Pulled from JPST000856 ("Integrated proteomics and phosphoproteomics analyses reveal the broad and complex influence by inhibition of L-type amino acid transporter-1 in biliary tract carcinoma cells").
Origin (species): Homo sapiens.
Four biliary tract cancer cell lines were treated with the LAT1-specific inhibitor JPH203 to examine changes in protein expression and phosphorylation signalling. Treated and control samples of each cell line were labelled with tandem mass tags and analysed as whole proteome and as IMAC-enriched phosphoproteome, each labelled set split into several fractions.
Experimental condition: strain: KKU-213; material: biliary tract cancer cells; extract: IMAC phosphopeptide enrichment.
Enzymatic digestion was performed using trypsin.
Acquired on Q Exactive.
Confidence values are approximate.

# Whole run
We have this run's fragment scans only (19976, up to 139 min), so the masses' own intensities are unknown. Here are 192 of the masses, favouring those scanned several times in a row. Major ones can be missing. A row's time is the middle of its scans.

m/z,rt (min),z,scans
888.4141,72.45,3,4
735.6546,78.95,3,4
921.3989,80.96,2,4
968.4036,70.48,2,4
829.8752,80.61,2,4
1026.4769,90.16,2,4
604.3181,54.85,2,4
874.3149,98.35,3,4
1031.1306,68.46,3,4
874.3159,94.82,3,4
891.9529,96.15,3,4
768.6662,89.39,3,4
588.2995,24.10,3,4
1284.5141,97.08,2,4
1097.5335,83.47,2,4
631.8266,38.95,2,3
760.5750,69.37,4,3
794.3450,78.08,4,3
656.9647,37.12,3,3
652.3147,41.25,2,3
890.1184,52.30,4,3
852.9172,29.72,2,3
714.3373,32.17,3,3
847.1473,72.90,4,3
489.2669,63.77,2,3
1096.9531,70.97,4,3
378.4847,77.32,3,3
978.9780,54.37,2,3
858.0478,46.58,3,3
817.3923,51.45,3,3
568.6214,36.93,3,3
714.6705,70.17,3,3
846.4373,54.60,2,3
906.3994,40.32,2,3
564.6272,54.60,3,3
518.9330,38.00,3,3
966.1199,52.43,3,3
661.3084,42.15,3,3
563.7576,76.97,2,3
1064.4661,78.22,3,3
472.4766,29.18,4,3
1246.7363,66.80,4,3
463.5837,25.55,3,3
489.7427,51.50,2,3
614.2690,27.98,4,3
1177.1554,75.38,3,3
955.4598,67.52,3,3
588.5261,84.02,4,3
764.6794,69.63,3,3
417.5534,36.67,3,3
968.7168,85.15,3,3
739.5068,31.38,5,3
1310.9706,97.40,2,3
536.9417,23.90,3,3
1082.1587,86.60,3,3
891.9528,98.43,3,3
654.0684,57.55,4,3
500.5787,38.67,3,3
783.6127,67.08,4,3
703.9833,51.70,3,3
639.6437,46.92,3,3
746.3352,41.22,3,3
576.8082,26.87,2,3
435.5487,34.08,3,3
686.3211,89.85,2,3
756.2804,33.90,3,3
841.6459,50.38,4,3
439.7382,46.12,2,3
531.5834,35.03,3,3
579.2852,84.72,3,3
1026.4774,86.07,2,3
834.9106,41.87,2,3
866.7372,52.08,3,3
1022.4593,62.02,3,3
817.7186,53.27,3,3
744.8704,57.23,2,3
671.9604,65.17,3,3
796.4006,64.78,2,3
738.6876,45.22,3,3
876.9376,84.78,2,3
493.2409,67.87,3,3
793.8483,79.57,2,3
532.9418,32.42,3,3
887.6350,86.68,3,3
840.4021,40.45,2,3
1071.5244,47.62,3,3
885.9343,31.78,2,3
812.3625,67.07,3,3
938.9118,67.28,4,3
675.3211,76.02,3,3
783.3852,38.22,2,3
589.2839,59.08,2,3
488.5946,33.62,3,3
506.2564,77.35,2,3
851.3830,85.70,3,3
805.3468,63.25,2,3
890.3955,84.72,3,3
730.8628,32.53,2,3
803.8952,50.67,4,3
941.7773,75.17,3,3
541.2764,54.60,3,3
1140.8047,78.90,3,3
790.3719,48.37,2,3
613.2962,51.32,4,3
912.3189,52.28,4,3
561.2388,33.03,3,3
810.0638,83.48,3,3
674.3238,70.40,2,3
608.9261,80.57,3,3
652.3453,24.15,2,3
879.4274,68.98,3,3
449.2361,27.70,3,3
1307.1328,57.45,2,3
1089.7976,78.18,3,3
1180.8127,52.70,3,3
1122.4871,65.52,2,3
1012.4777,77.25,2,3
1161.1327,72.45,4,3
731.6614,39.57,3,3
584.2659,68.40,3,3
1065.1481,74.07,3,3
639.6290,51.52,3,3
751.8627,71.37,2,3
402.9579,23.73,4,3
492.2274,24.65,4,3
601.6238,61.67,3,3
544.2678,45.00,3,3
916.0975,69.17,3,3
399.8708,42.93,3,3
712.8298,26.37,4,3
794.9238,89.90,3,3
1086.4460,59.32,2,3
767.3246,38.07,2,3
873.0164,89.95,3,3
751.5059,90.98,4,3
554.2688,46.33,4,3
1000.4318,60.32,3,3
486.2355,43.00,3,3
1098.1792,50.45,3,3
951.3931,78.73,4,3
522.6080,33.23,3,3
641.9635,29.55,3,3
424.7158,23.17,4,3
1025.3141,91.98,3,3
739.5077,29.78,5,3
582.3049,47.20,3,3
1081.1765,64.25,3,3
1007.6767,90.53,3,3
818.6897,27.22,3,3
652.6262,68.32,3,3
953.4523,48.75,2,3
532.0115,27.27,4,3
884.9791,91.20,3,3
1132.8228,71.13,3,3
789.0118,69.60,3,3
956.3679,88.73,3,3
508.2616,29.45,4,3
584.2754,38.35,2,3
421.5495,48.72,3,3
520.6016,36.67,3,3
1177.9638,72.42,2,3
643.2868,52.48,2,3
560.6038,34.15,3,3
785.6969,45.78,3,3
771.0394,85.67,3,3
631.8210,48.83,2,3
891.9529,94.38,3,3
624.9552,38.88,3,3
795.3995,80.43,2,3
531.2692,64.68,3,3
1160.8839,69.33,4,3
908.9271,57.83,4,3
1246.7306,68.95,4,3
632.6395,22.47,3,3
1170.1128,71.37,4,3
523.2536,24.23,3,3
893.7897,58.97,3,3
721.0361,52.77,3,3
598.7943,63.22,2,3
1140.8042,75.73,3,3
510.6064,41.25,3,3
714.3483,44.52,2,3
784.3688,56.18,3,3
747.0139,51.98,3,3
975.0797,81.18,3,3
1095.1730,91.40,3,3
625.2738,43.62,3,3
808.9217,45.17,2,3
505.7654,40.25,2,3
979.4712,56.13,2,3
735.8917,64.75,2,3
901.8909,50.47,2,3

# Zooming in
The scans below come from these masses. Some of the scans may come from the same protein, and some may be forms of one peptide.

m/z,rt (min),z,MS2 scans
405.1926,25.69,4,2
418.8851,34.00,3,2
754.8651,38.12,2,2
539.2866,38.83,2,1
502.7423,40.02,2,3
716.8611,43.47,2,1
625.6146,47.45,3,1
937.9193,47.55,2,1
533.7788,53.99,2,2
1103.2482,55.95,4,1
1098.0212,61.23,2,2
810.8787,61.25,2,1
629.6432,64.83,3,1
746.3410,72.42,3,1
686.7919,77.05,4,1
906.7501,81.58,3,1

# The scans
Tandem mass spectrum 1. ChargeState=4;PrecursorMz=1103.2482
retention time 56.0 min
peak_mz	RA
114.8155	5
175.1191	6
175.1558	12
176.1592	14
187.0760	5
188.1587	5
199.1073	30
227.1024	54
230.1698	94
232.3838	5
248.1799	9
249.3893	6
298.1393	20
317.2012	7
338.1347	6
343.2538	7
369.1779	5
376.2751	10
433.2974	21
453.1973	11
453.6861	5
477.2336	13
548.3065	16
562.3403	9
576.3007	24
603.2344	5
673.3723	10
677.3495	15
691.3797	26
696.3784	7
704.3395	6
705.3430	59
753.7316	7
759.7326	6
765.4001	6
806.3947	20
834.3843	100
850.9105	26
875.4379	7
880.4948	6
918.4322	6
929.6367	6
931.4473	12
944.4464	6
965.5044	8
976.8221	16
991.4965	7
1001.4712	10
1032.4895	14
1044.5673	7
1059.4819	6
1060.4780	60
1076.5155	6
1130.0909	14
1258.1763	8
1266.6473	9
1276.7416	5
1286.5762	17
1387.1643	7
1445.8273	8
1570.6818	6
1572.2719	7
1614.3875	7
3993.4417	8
Peak identities:
internal-EP-CO	199.1073
internal-EP	227.1024
tag ion	230.1698
internal-PEA	298.1393
b1	317.2012
internal-PEAA	369.1779
y1	376.2751
y2	433.2974
internal-EPEP	453.1973
b2	477.2336
a3	548.3065
y3	562.3403
b3	576.3007
y4-H2O	673.3723
a4	677.3495
y4	691.3797
b4	705.3430
a5	806.3947
b5	834.3843
y6-H3PO4	875.4379
b6	931.4473
a7	1032.4895
b7	1060.4780
b9	1286.5762
First choice: (tmt)-SC(cam)VEEPEPEPEAAEGDGDK(tmt)K(tmt)GNAEGS(ph)S(ph)DEEGK(tmt)
Confidence in the match: fairly high
Source protein: Hepatoma-derived growth factor (HDGF, P51858)

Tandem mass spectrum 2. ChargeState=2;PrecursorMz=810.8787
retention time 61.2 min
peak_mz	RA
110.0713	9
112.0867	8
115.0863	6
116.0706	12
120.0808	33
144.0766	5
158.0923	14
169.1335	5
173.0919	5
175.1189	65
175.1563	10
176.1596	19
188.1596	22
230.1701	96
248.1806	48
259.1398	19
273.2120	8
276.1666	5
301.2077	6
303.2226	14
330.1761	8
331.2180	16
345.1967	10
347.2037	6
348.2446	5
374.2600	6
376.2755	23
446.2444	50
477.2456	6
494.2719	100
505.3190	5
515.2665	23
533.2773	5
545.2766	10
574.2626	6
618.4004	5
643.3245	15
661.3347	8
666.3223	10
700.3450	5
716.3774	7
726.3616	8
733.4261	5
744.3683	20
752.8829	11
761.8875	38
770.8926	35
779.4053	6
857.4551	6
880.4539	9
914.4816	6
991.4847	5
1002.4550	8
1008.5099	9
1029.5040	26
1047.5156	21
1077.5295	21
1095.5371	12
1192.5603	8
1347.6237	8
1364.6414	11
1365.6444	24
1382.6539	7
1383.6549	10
Peak identities:
imm. R-NH3	112.0867
imm. F	120.0808
y1-NH3	158.0923
internal-AT	173.0919
y1	175.1189
tag ion	230.1701
y2-NH3	259.1398
y2	276.1666
a1	303.2226
y3-NH3	330.1761
b1	331.2180
y3	347.2037
b2	446.2444
y4-NH3	477.2456
y4	494.2719
b3-H3PO4	515.2665
b4-H3PO4	643.3245
y6	666.3223
b5-H3PO4	744.3683
p-H3PO4 2+	761.8875
y7	779.4053
b6-H3PO4	857.4551
y8	880.4539
b7-H3PO4	914.4816
y9-NH3	991.4847
y9	1008.5099
b8-H3PO4	1029.5040
y10-H3PO4	1077.5295
y11-H3PO4	1192.5603
First choice: (tmt)-TDS(ph)QTIGDFATR
Confidence in the match: fairly high
Other contenders: (tmt)-TDSQT(ph)IGDFATR (very low)
Source protein: Isoform 2 of GRB2-associated-binding protein 1 (GAB1, Q13480-2)

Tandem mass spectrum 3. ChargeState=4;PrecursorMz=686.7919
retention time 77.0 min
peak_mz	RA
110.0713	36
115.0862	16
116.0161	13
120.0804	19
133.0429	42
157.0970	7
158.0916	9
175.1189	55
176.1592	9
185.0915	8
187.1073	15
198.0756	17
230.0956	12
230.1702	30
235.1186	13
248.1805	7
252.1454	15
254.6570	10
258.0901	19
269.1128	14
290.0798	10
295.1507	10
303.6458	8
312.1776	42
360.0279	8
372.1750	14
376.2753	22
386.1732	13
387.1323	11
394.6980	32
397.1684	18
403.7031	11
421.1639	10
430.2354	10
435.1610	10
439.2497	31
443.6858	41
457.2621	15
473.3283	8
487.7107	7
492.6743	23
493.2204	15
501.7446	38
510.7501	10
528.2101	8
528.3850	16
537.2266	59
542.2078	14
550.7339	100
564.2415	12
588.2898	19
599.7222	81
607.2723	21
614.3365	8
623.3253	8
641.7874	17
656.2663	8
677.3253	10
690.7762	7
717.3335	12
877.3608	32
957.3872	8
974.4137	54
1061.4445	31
Peak identities:
imm. H	110.0713
imm. F	120.0804
imm. C(cam)	133.0429
internal-SP-CO	157.0970
y1-NH3	158.0916
y1	175.1189
internal-SP	185.0915
internal-VS	187.1073
internal-PC(cam)-CO	230.0956
tag ion	230.1702
internal-PH	235.1186
internal-PC(cam)	258.0901
internal-C(cam)E	290.0798
y2-NH3	295.1507
y2	312.1776
b5-H3PO4 2+	386.1732
internal-PC(cam)E	387.1323
b1	397.1684
b5 2+	435.1610
b6-H3PO4 2+	443.6858
y7 2+	487.7107
b6 2+	492.6743
b7-H3PO4 2+	493.2204
b3-H3PO4	537.2266
b7 2+	542.2078
b8-H3PO4 2+	550.7339
internal-PHDVD	564.2415
y4	588.2898
b8 2+	599.7222
b9-H3PO4 2+	607.2723
b9 2+	656.2663
internal-PHDVDL	677.3253
y5	717.3335
y6	877.3608
y7-NH3	957.3872
y7	974.4137
y8	1061.4445
First choice: (tmt)-S(ph)AS(ph)PHDVDLC(cam)LVSPC(cam)EFEHR
Confidence in the match: high
Source protein: Microtubule-associated protein 1S (MAP1S, Q66K74)

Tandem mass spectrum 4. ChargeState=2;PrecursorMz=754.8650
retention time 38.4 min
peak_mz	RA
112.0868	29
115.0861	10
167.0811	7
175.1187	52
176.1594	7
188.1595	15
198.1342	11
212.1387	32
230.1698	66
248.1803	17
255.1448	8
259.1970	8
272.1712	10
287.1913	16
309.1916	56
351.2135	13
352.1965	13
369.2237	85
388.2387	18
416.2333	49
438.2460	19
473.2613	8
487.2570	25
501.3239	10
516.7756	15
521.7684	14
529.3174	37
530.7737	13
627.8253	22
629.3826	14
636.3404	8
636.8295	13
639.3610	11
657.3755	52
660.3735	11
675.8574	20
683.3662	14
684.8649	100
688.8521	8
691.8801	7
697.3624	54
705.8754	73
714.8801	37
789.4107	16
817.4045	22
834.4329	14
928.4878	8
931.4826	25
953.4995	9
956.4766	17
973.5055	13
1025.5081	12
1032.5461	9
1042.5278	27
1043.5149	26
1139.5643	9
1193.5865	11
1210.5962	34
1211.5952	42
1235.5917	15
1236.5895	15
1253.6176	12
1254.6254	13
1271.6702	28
Peak identities:
imm. R-NH3	112.0868
y1	175.1187
tag ion	230.1698
y2-NH3	255.1448
a1	259.1970
y2	272.1712
b1	287.1913
y3-H2O	351.2135
y3-NH3	352.1965
y3	369.2237
a2	388.2387
b2	416.2333
y4-H3PO4	438.2460
b6 2+	487.2570
a3	501.3239
b7-H3PO4 2+	521.7684
b3	529.3174
a4	629.3826
b4-H2O	639.3610
b4	657.3755
p-H3PO4 2+	705.8754
a5	789.4107
b5	817.4045
b6-NH3	956.4766
b6	973.5055
b7-H3PO4	1042.5278
First choice: (tmt)-GELQC(cam)RS(ph)PPR
Confidence in the match: high
Source protein: TBC1 domain family member 10A (TBC1D10A, Q9BXI6)

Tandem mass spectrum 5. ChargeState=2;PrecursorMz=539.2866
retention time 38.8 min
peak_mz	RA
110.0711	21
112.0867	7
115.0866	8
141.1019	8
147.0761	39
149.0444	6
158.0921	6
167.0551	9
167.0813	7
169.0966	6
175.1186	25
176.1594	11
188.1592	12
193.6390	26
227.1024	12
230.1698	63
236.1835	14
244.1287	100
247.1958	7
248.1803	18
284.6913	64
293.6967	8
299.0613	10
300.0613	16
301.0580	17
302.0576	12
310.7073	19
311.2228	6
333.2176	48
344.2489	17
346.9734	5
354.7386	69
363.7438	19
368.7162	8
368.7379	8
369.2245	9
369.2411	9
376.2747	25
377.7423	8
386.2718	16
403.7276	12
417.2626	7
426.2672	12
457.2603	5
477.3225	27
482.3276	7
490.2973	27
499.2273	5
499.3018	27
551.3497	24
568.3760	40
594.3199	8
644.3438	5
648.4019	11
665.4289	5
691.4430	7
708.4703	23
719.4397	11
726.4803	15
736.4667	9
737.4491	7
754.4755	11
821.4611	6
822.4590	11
Peak identities:
imm. R-NH3	112.0867
y1	147.0761
y2-NH3	227.1024
tag ion	230.1698
y2	244.1287
b4-H3PO4 2+	333.2176
b5-H3PO4 2+	368.7379
b1	386.2718
b6-H3PO4 2+	417.2626
b2-NH3	482.3276
p-H3PO4 2+	490.2973
b3-H3PO4	568.3760
y6-H3PO4	594.3199
b4-H3PO4	665.4289
b5-H3PO4	736.4667
First choice: (tmt)-RLS(ph)PAPQ
Confidence in the match: high
Source protein: SUN domain-containing protein 2 (SUN2, Q9UH99)

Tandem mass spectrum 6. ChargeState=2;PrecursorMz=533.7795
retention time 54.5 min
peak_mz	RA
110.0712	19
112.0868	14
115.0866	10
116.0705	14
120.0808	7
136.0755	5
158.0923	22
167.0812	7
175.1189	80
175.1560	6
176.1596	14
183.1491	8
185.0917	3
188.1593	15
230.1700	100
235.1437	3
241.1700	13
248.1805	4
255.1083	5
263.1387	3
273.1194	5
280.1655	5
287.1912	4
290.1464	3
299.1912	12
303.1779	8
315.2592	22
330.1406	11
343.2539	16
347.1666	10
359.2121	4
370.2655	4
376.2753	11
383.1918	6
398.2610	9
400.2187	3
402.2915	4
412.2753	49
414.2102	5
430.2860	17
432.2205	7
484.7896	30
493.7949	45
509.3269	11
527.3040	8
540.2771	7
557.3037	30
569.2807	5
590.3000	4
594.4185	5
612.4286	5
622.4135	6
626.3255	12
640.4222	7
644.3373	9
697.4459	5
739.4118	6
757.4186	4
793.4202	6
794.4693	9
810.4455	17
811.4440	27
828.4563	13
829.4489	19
Peak identities:
imm. R-NH3	112.0868
y1-NH3	158.0923
y1	175.1189
tag ion	230.1700
y2-NH3	273.1194
y2	290.1464
a1	315.2592
y3-NH3	330.1406
b1	343.2539
y3	347.1666
internal-PLGD	383.1918
b2-H3PO4	412.2753
p-H3PO4 2+	484.7896
b3-H3PO4	509.3269
y5-NH3	540.2771
y5	557.3037
b4-H3PO4	622.4135
y6-H3PO4	626.3255
First choice: (tmt)-IS(ph)PLGDR
Confidence in the match: low
Other contenders: (tmt)-LS(ph)PLGDR (low)
Source protein: Protein FAM156A/FAM156B (FAM156A, Q8NDB6) (or a close relative)

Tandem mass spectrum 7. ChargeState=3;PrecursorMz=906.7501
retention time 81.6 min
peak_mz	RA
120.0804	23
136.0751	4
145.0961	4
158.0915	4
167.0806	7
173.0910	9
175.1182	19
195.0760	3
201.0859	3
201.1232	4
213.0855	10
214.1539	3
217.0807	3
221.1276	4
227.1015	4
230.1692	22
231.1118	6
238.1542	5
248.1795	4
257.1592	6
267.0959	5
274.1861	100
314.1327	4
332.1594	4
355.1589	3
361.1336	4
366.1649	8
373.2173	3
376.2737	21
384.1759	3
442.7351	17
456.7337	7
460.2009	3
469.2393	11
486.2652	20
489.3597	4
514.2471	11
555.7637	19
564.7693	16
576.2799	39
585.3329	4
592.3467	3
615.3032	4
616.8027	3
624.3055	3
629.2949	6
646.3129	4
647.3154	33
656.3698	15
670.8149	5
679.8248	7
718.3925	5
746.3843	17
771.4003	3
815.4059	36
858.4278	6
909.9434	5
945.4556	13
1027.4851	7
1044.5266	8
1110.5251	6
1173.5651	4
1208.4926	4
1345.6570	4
Peak identities:
imm. F	120.0804
internal-TA-CO	145.0961
y1-NH3	158.0915
internal-TA	173.0910
y1	175.1182
internal-AE	201.0859
internal-PD	213.0855
internal-DT	217.0807
tag ion	230.1692
y2-NH3	257.1592
y2	274.1861
internal-PDT	314.1327
internal-SSDA	361.1336
y4-NH3	469.2393
y4	486.2652
b4	576.2799
y5	585.3329
b5	647.3154
y6	656.3698
a6	718.3925
b6	746.3843
y7	771.4003
b7-H3PO4	815.4059
y8	858.4278
y9	945.4556
b9-H3PO4	1027.4851
y10	1044.5266
y11	1173.5651
b10-H2O	1208.4926
y13	1345.6570
First choice: (tmt)-GSSDAVS(ph)PDTFTAEVSSDAVPDVR
Confidence in the match: high
Source protein: Cell division cycle-associated protein 2 (CDCA2, Q69YH5)

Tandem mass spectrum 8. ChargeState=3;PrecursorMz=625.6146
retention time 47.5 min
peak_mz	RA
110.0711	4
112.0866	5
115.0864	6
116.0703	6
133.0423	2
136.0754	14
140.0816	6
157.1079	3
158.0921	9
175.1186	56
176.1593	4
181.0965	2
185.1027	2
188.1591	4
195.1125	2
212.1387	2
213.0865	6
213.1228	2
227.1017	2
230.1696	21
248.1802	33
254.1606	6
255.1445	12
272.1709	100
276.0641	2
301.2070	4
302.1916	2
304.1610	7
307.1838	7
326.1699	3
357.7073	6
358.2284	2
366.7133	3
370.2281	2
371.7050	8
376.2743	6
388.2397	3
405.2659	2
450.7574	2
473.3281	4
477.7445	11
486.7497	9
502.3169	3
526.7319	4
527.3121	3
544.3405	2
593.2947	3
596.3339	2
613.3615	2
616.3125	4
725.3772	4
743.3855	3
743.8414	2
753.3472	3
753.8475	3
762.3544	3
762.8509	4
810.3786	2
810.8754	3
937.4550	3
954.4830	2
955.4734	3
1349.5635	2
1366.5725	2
Peak identities:
imm. R-NH3	112.0866
imm. C(cam)	133.0423
imm. Y	136.0754
y1-H2O	157.1079
y1-NH3	158.0921
y1	175.1186
internal-PD	213.0865
internal-EP	227.1017
tag ion	230.1696
y2-H2O	254.1606
y2-NH3	255.1445
y2	272.1709
internal-C(cam)D	276.0641
b1	301.2070
b4-H3PO4 2+	307.1838
internal-PDL	326.1699
b2-H2O	370.2281
b5-H3PO4 2+	371.7050
b2	388.2397
b7-H3PO4 2+	477.7445
b7 2+	526.7319
b3-NH3	527.3121
b3	544.3405
b4-H3PO4	613.3615
b11-H3PO4 2+	753.3472
b11-H3PO4 2+ M+1	753.8475
b7-H3PO4	954.4830
First choice: (tmt)-ASRS(ph)EPDLYC(cam)DPR
Confidence in the match: high
Source protein: Plakophilin-1 (PKP1, Q13835)

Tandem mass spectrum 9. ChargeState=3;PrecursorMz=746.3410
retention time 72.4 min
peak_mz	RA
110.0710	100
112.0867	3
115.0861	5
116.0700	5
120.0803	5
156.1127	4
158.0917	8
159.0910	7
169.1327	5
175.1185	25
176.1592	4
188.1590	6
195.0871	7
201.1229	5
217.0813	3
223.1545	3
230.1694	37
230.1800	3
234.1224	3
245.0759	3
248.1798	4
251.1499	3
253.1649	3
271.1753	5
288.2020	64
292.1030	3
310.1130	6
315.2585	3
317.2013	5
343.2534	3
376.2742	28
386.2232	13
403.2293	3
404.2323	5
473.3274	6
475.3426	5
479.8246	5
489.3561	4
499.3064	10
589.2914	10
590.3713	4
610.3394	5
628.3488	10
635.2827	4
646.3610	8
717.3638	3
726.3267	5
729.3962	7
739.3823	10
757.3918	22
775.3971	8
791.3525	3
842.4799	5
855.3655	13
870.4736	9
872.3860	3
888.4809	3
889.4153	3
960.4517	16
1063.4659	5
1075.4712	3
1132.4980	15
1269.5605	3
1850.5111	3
Peak identities:
imm. H	110.0710
imm. R-NH3	112.0867
y1-NH3	158.0917
imm. W	159.0910
y1	175.1185
internal-HG	195.0871
internal-ED-CO	217.0813
internal-LH-CO	223.1545
tag ion	230.1694
internal-ED	245.0759
internal-LH	251.1499
y2-NH3	271.1753
y2	288.2020
internal-HGD	310.1130
b1	317.2013
b2-H3PO4	386.2232
y3	403.2293
b3-H3PO4	499.3064
y5	589.2914
b4-H3PO4	628.3488
y11 2+	635.2827
b4	726.3267
b5-H3PO4	757.3918
b5	855.3655
b6-H3PO4	870.4736
y7-NH3	872.3860
y7	889.4153
y8	960.4517
y9	1075.4712
y10	1132.4980
y11	1269.5605
First choice: (tmt)-SS(ph)LEELHGDANWGEDLR
Confidence in the match: high
Source protein: SUN domain-containing protein 2 (SUN2, Q9UH99)

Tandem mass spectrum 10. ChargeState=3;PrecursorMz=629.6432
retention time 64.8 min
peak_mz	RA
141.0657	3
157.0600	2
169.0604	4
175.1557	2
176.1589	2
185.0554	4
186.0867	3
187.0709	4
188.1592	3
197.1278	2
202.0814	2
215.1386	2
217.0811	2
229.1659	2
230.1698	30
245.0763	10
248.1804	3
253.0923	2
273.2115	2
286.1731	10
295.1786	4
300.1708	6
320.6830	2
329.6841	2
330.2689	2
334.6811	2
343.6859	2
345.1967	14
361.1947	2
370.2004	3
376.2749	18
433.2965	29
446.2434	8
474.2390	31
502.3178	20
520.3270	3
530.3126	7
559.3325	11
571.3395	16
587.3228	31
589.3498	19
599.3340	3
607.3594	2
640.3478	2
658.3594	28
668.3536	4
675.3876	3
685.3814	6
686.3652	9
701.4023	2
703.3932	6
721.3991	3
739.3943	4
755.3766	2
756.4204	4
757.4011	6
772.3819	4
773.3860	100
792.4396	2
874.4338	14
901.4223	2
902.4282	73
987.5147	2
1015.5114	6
Peak identities:
internal-AN	186.0867
internal-AD	187.0709
internal-DE-CO	217.0811
tag ion	230.1698
internal-DE	245.0763
y4-H3PO4 2+	295.1786
b1	345.1967
y1	376.2749
y2	433.2965
a2	446.2434
b2	474.2390
y3-H2O	502.3178
y3	520.3270
a3	559.3325
b3	587.3228
y4-H3PO4	589.3498
b4-H2O	640.3478
b4	658.3594
y5-H3PO4	703.3932
b5-H2O	755.3766
b5	773.3860
a6	874.4338
b6	902.4282
a7	987.5147
b7	1015.5114
First choice: (tmt)-DELADEIANS(ph)SGK(tmt)
Confidence in the match: low
Other contenders: (tmt)-DELADEIANSS(ph)GK(tmt) (low)
Source protein: Myosin-9 (MYH9, P35579)

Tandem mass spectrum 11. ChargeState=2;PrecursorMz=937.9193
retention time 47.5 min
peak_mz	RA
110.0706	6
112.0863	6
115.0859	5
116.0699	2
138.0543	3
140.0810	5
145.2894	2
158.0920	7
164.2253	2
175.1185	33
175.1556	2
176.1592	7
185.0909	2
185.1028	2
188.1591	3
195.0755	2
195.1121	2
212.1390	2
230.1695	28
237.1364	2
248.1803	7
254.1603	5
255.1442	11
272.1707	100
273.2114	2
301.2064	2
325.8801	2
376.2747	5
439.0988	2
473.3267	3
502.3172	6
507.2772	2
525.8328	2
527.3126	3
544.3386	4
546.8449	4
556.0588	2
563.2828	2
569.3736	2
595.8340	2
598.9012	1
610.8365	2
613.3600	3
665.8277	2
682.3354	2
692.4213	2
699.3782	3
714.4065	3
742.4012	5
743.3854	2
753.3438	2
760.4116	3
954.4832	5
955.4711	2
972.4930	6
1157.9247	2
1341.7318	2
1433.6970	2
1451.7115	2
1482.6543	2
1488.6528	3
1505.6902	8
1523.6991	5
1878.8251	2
The same neutral mass as scan 8, in a different charge state and at about the same time. A modification may sit on another residue here, which would move the fragments between the two sites. The peaks in common include scan 8's b1, b3, y1 and y2.
Peak identities:
imm. R-NH3	112.0863
y1-NH3	158.0920
y1	175.1185
tag ion	230.1695
y2-H2O	254.1603
y2-NH3	255.1442
y2	272.1707
a1	273.2114
b1	301.2064
b3-NH3	527.3126
b3	544.3386
b4-H2O	613.3600
b5-H2O	742.4012
b5-NH3	743.3854
b5	760.4116
b7-H2O	954.4832
b7-NH3	955.4711
b7	972.4930
First choice: (tmt)-ASRSEPDLY(ph)C(cam)DPR
Confidence in the match: fairly high
Source protein: Plakophilin-1 (PKP1, Q13835)

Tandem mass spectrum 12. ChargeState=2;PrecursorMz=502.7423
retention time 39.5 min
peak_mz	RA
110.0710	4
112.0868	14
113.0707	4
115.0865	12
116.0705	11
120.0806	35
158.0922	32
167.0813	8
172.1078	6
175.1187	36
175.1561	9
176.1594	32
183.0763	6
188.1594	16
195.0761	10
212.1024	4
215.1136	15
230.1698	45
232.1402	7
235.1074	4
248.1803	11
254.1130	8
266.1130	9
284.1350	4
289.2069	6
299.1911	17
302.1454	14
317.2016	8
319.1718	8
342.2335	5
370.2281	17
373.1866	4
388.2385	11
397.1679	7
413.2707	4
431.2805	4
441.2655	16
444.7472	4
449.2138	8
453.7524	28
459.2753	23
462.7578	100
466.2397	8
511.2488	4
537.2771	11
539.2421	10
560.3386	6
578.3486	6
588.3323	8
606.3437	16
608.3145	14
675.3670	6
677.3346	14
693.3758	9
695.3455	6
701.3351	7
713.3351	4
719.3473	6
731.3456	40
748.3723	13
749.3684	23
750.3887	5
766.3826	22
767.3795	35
Peak identities:
imm. R-NH3	112.0868
imm. F	120.0806
y1-NH3	158.0922
y1	175.1187
y2-NH3	215.1136
tag ion	230.1698
y2	232.1402
y3-NH3	302.1454
y3	319.1718
b2-H3PO4	370.2281
b1	397.1679
b3-H3PO4	441.2655
y4-NH3	449.2138
p-H3PO4 2+	453.7524
y4	466.2397
a3	511.2488
y5	537.2771
b3	539.2421
b4-H3PO4	588.3323
y6	608.3145
b5-H3PO4	675.3670
First choice: (tmt)-S(ph)AAFSGR
Confidence in the match: high
Source protein: Keratin, type II cytoskeletal 7 (KRT7, P08729) (or a close relative)

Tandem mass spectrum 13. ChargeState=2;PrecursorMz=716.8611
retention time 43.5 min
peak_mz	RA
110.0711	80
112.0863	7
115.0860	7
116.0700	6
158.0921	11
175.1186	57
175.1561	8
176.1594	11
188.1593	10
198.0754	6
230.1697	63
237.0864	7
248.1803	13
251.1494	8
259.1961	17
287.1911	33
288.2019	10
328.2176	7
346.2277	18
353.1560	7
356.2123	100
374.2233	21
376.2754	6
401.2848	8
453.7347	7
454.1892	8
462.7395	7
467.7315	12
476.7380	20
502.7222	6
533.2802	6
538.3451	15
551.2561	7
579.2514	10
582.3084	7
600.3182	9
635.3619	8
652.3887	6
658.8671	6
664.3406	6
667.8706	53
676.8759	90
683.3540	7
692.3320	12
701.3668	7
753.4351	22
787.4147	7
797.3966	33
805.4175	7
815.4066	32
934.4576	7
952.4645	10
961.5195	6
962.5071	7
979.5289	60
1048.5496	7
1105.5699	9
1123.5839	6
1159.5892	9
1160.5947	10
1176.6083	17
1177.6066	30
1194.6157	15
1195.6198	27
Peak identities:
imm. H	110.0711
imm. R-NH3	112.0863
y1-NH3	158.0921
y1	175.1186
tag ion	230.1697
internal-HL	251.1494
a1	259.1961
b1	287.1911
y2	288.2019
internal-TNH	353.1560
b2-H3PO4	356.2123
y3	401.2848
b2	454.1892
b7-H3PO4 2+	467.7315
y4	538.3451
internal-PETNH	579.2514
b4-H3PO4	582.3084
y5-NH3	635.3619
y5	652.3887
p-H3PO4 2+	667.8706
b5-H3PO4	683.3540
internal-PETNHL	692.3320
y6	753.4351
b6-H3PO4	797.3966
b7-H3PO4	934.4576
y8-H2O	961.5195
y8-NH3	962.5071
y8	979.5289
y9-H3PO4	1048.5496
First choice: (tmt)-GS(ph)PETNHLIR
Confidence in the match: high
Source protein: Cell division cycle-associated protein 2 (CDCA2, Q69YH5)

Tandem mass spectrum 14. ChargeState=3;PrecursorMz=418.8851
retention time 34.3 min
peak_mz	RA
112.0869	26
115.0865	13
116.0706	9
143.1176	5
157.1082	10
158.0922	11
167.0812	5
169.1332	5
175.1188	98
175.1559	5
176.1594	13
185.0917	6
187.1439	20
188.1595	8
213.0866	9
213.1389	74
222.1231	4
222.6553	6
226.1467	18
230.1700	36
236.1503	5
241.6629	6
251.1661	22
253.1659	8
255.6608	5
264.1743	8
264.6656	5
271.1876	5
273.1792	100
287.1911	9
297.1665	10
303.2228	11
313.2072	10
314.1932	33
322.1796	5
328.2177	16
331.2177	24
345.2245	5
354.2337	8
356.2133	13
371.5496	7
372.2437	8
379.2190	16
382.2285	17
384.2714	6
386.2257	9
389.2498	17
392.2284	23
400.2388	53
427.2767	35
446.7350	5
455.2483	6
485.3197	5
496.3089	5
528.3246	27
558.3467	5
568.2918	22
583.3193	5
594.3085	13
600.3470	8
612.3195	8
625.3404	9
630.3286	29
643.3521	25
Peak identities:
imm. R-NH3	112.0869
y1-H2O	157.1082
y1-NH3	158.0922
y1	175.1188
internal-PD-CO	185.0917
internal-PD	213.0866
y3 2+	222.6553
tag ion	230.1700
y4-H2O 2+	264.1743
y4-NH3 2+	264.6656
y4 2+	273.1792
a1	303.2228
y2-H2O	313.2072
y2-NH3	314.1932
y5-NH3 2+	322.1796
b1	331.2177
y6 2+	379.2190
p-H3PO4 3+	386.2257
b2-H3PO4	400.2388
y3-NH3	427.2767
y4-NH3	528.3246
internal-PDTLR	583.3193
b4-H3PO4	612.3195
y5-NH3	643.3521
First choice: (tmt)-TS(ph)PDTLRR
Confidence in the match: low
Other contenders: (tmt)-T(ph)SPDTLRR (low)
Source protein: Serine/arginine-rich splicing factor 2 (SRSF2, Q01130)

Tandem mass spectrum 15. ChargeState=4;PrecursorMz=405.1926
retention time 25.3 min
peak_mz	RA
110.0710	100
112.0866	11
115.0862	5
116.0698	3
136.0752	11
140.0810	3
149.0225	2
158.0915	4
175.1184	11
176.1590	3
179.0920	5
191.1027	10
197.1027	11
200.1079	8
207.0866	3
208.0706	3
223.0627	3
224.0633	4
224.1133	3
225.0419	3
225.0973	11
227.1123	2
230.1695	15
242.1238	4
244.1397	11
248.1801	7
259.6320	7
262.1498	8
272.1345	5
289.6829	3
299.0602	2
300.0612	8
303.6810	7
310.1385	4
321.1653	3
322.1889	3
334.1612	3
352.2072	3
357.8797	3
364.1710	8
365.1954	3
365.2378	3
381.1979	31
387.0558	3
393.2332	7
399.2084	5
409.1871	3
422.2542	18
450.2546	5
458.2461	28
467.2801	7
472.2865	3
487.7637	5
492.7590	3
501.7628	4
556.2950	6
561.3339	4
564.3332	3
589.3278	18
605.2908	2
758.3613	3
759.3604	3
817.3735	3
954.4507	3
Peak identities:
imm. H	110.0710
imm. R-NH3	112.0866
imm. Y	136.0752
y1-NH3	158.0915
y1	175.1184
y3-H3PO4 2+	191.1027
internal-SH-CO	197.1027
internal-SH-H2O	207.0866
internal-SH	225.0973
tag ion	230.1695
y2-H3PO4	244.1397
y4-H3PO4 2+	259.6320
b3 2+	303.6810
internal-PPD	310.1385
b4 2+	352.2072
a1	365.2378
y3-H3PO4	381.1979
b1	393.2332
b2	450.2546
b6 2+	458.2461
b7-H2O 2+	492.7590
b7 2+	501.7628
b3-NH3	589.3278
y5-H3PO4	605.2908
y7-H3PO4	817.3735
First choice: (tmt)-YGRPPDSHHS(ph)R
Confidence in the match: low
Other contenders: (tmt)-YGRPPDS(ph)HHSR (low)
Source protein: Serine/arginine-rich splicing factor 2 (SRSF2, Q01130)

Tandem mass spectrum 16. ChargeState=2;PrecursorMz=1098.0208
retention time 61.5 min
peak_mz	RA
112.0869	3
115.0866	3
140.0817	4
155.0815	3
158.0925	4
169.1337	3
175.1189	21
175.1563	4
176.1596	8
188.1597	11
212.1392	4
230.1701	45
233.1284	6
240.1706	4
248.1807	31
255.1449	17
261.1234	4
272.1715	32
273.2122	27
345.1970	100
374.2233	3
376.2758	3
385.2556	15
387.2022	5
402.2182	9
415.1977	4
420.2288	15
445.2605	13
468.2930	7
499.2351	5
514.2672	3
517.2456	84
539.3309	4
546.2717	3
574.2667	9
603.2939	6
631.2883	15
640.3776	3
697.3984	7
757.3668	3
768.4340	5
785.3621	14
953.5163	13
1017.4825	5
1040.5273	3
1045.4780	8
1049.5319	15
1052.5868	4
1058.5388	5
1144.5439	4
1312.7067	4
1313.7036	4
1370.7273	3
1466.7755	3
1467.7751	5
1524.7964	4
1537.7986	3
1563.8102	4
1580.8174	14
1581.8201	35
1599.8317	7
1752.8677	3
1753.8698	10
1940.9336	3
Peak identities:
imm. R-NH3	112.0869
y1-NH3	158.0925
y1	175.1189
tag ion	230.1701
b1	345.1970
b3	546.2717
b4	603.2939
First choice: (tmt)-DSNGPSDPGGGIEMSEFIR isolated at M+1
Confidence in the match: low
Source protein: Pecanex-like protein 1 (PCNX1, Q96RV3), if the peptide is right

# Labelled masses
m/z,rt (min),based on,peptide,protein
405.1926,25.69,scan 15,(tmt)-YGRPPDSHHS(ph)R (site uncertain),SRSF2
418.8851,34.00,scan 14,(tmt)-TS(ph)PDTLRR (site uncertain),SRSF2
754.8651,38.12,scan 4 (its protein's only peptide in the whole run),(tmt)-GELQC(cam)RS(ph)PPR,TBC1D10A (rests on one peptide)
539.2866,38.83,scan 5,(tmt)-RLS(ph)PAPQ,SUN2
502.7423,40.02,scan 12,(tmt)-S(ph)AAFSGR,KRT7 (or a close relative)
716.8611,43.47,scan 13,(tmt)-GS(ph)PETNHLIR,CDCA2
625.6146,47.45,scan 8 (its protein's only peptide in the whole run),(tmt)-ASRS(ph)EPDLYC(cam)DPR,PKP1 (rests on one peptide)
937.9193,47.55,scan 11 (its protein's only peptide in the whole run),(tmt)-ASRSEPDLY(ph)C(cam)DPR,PKP1 (rests on one peptide)
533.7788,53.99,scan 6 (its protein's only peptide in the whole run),(tmt)-IS(ph)PLGDR (I or L uncertain),FAM156A (or a close relative) (rests on one peptide)
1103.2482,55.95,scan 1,(tmt)-SC(cam)VEEPEPEPEAAEGDGDK(tmt)K(tmt)GNAEGS(ph)S(ph)DEEGK(tmt),HDGF
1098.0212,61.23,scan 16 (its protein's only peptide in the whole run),(tmt)-DSNGPSDPGGGIEMSEFIR isolated at M+1 (only a guess),"PCNX1, if the peptide is right (rests on one peptide)"
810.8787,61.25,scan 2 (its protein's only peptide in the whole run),(tmt)-TDS(ph)QTIGDFATR (site uncertain),GAB1 (rests on one peptide)
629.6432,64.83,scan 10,(tmt)-DELADEIANS(ph)SGK(tmt) (site uncertain),MYH9
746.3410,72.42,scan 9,(tmt)-SS(ph)LEELHGDANWGEDLR,SUN2
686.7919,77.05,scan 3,(tmt)-S(ph)AS(ph)PHDVDLC(cam)LVSPC(cam)EFEHR,MAP1S
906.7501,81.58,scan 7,(tmt)-GSSDAVS(ph)PDTFTAEVSSDAVPDVR,CDCA2

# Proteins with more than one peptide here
- Scans 5 and 9: 2 peptides of SUN domain-containing protein 2 (SUN2, Q9UH99). These scans cover residues 52-58 and 84-100 of its 717 residues.
- Scans 7 and 13: 2 peptides of Cell division cycle-associated protein 2 (CDCA2, Q69YH5). These scans cover residues 97-106 and 285-308 of its 1023 residues.
- Scans 14 and 15: 2 peptides of Serine/arginine-rich splicing factor 2 (SRSF2, Q01130). These scans cover residues 25-32 and 92-102 of its 221 residues.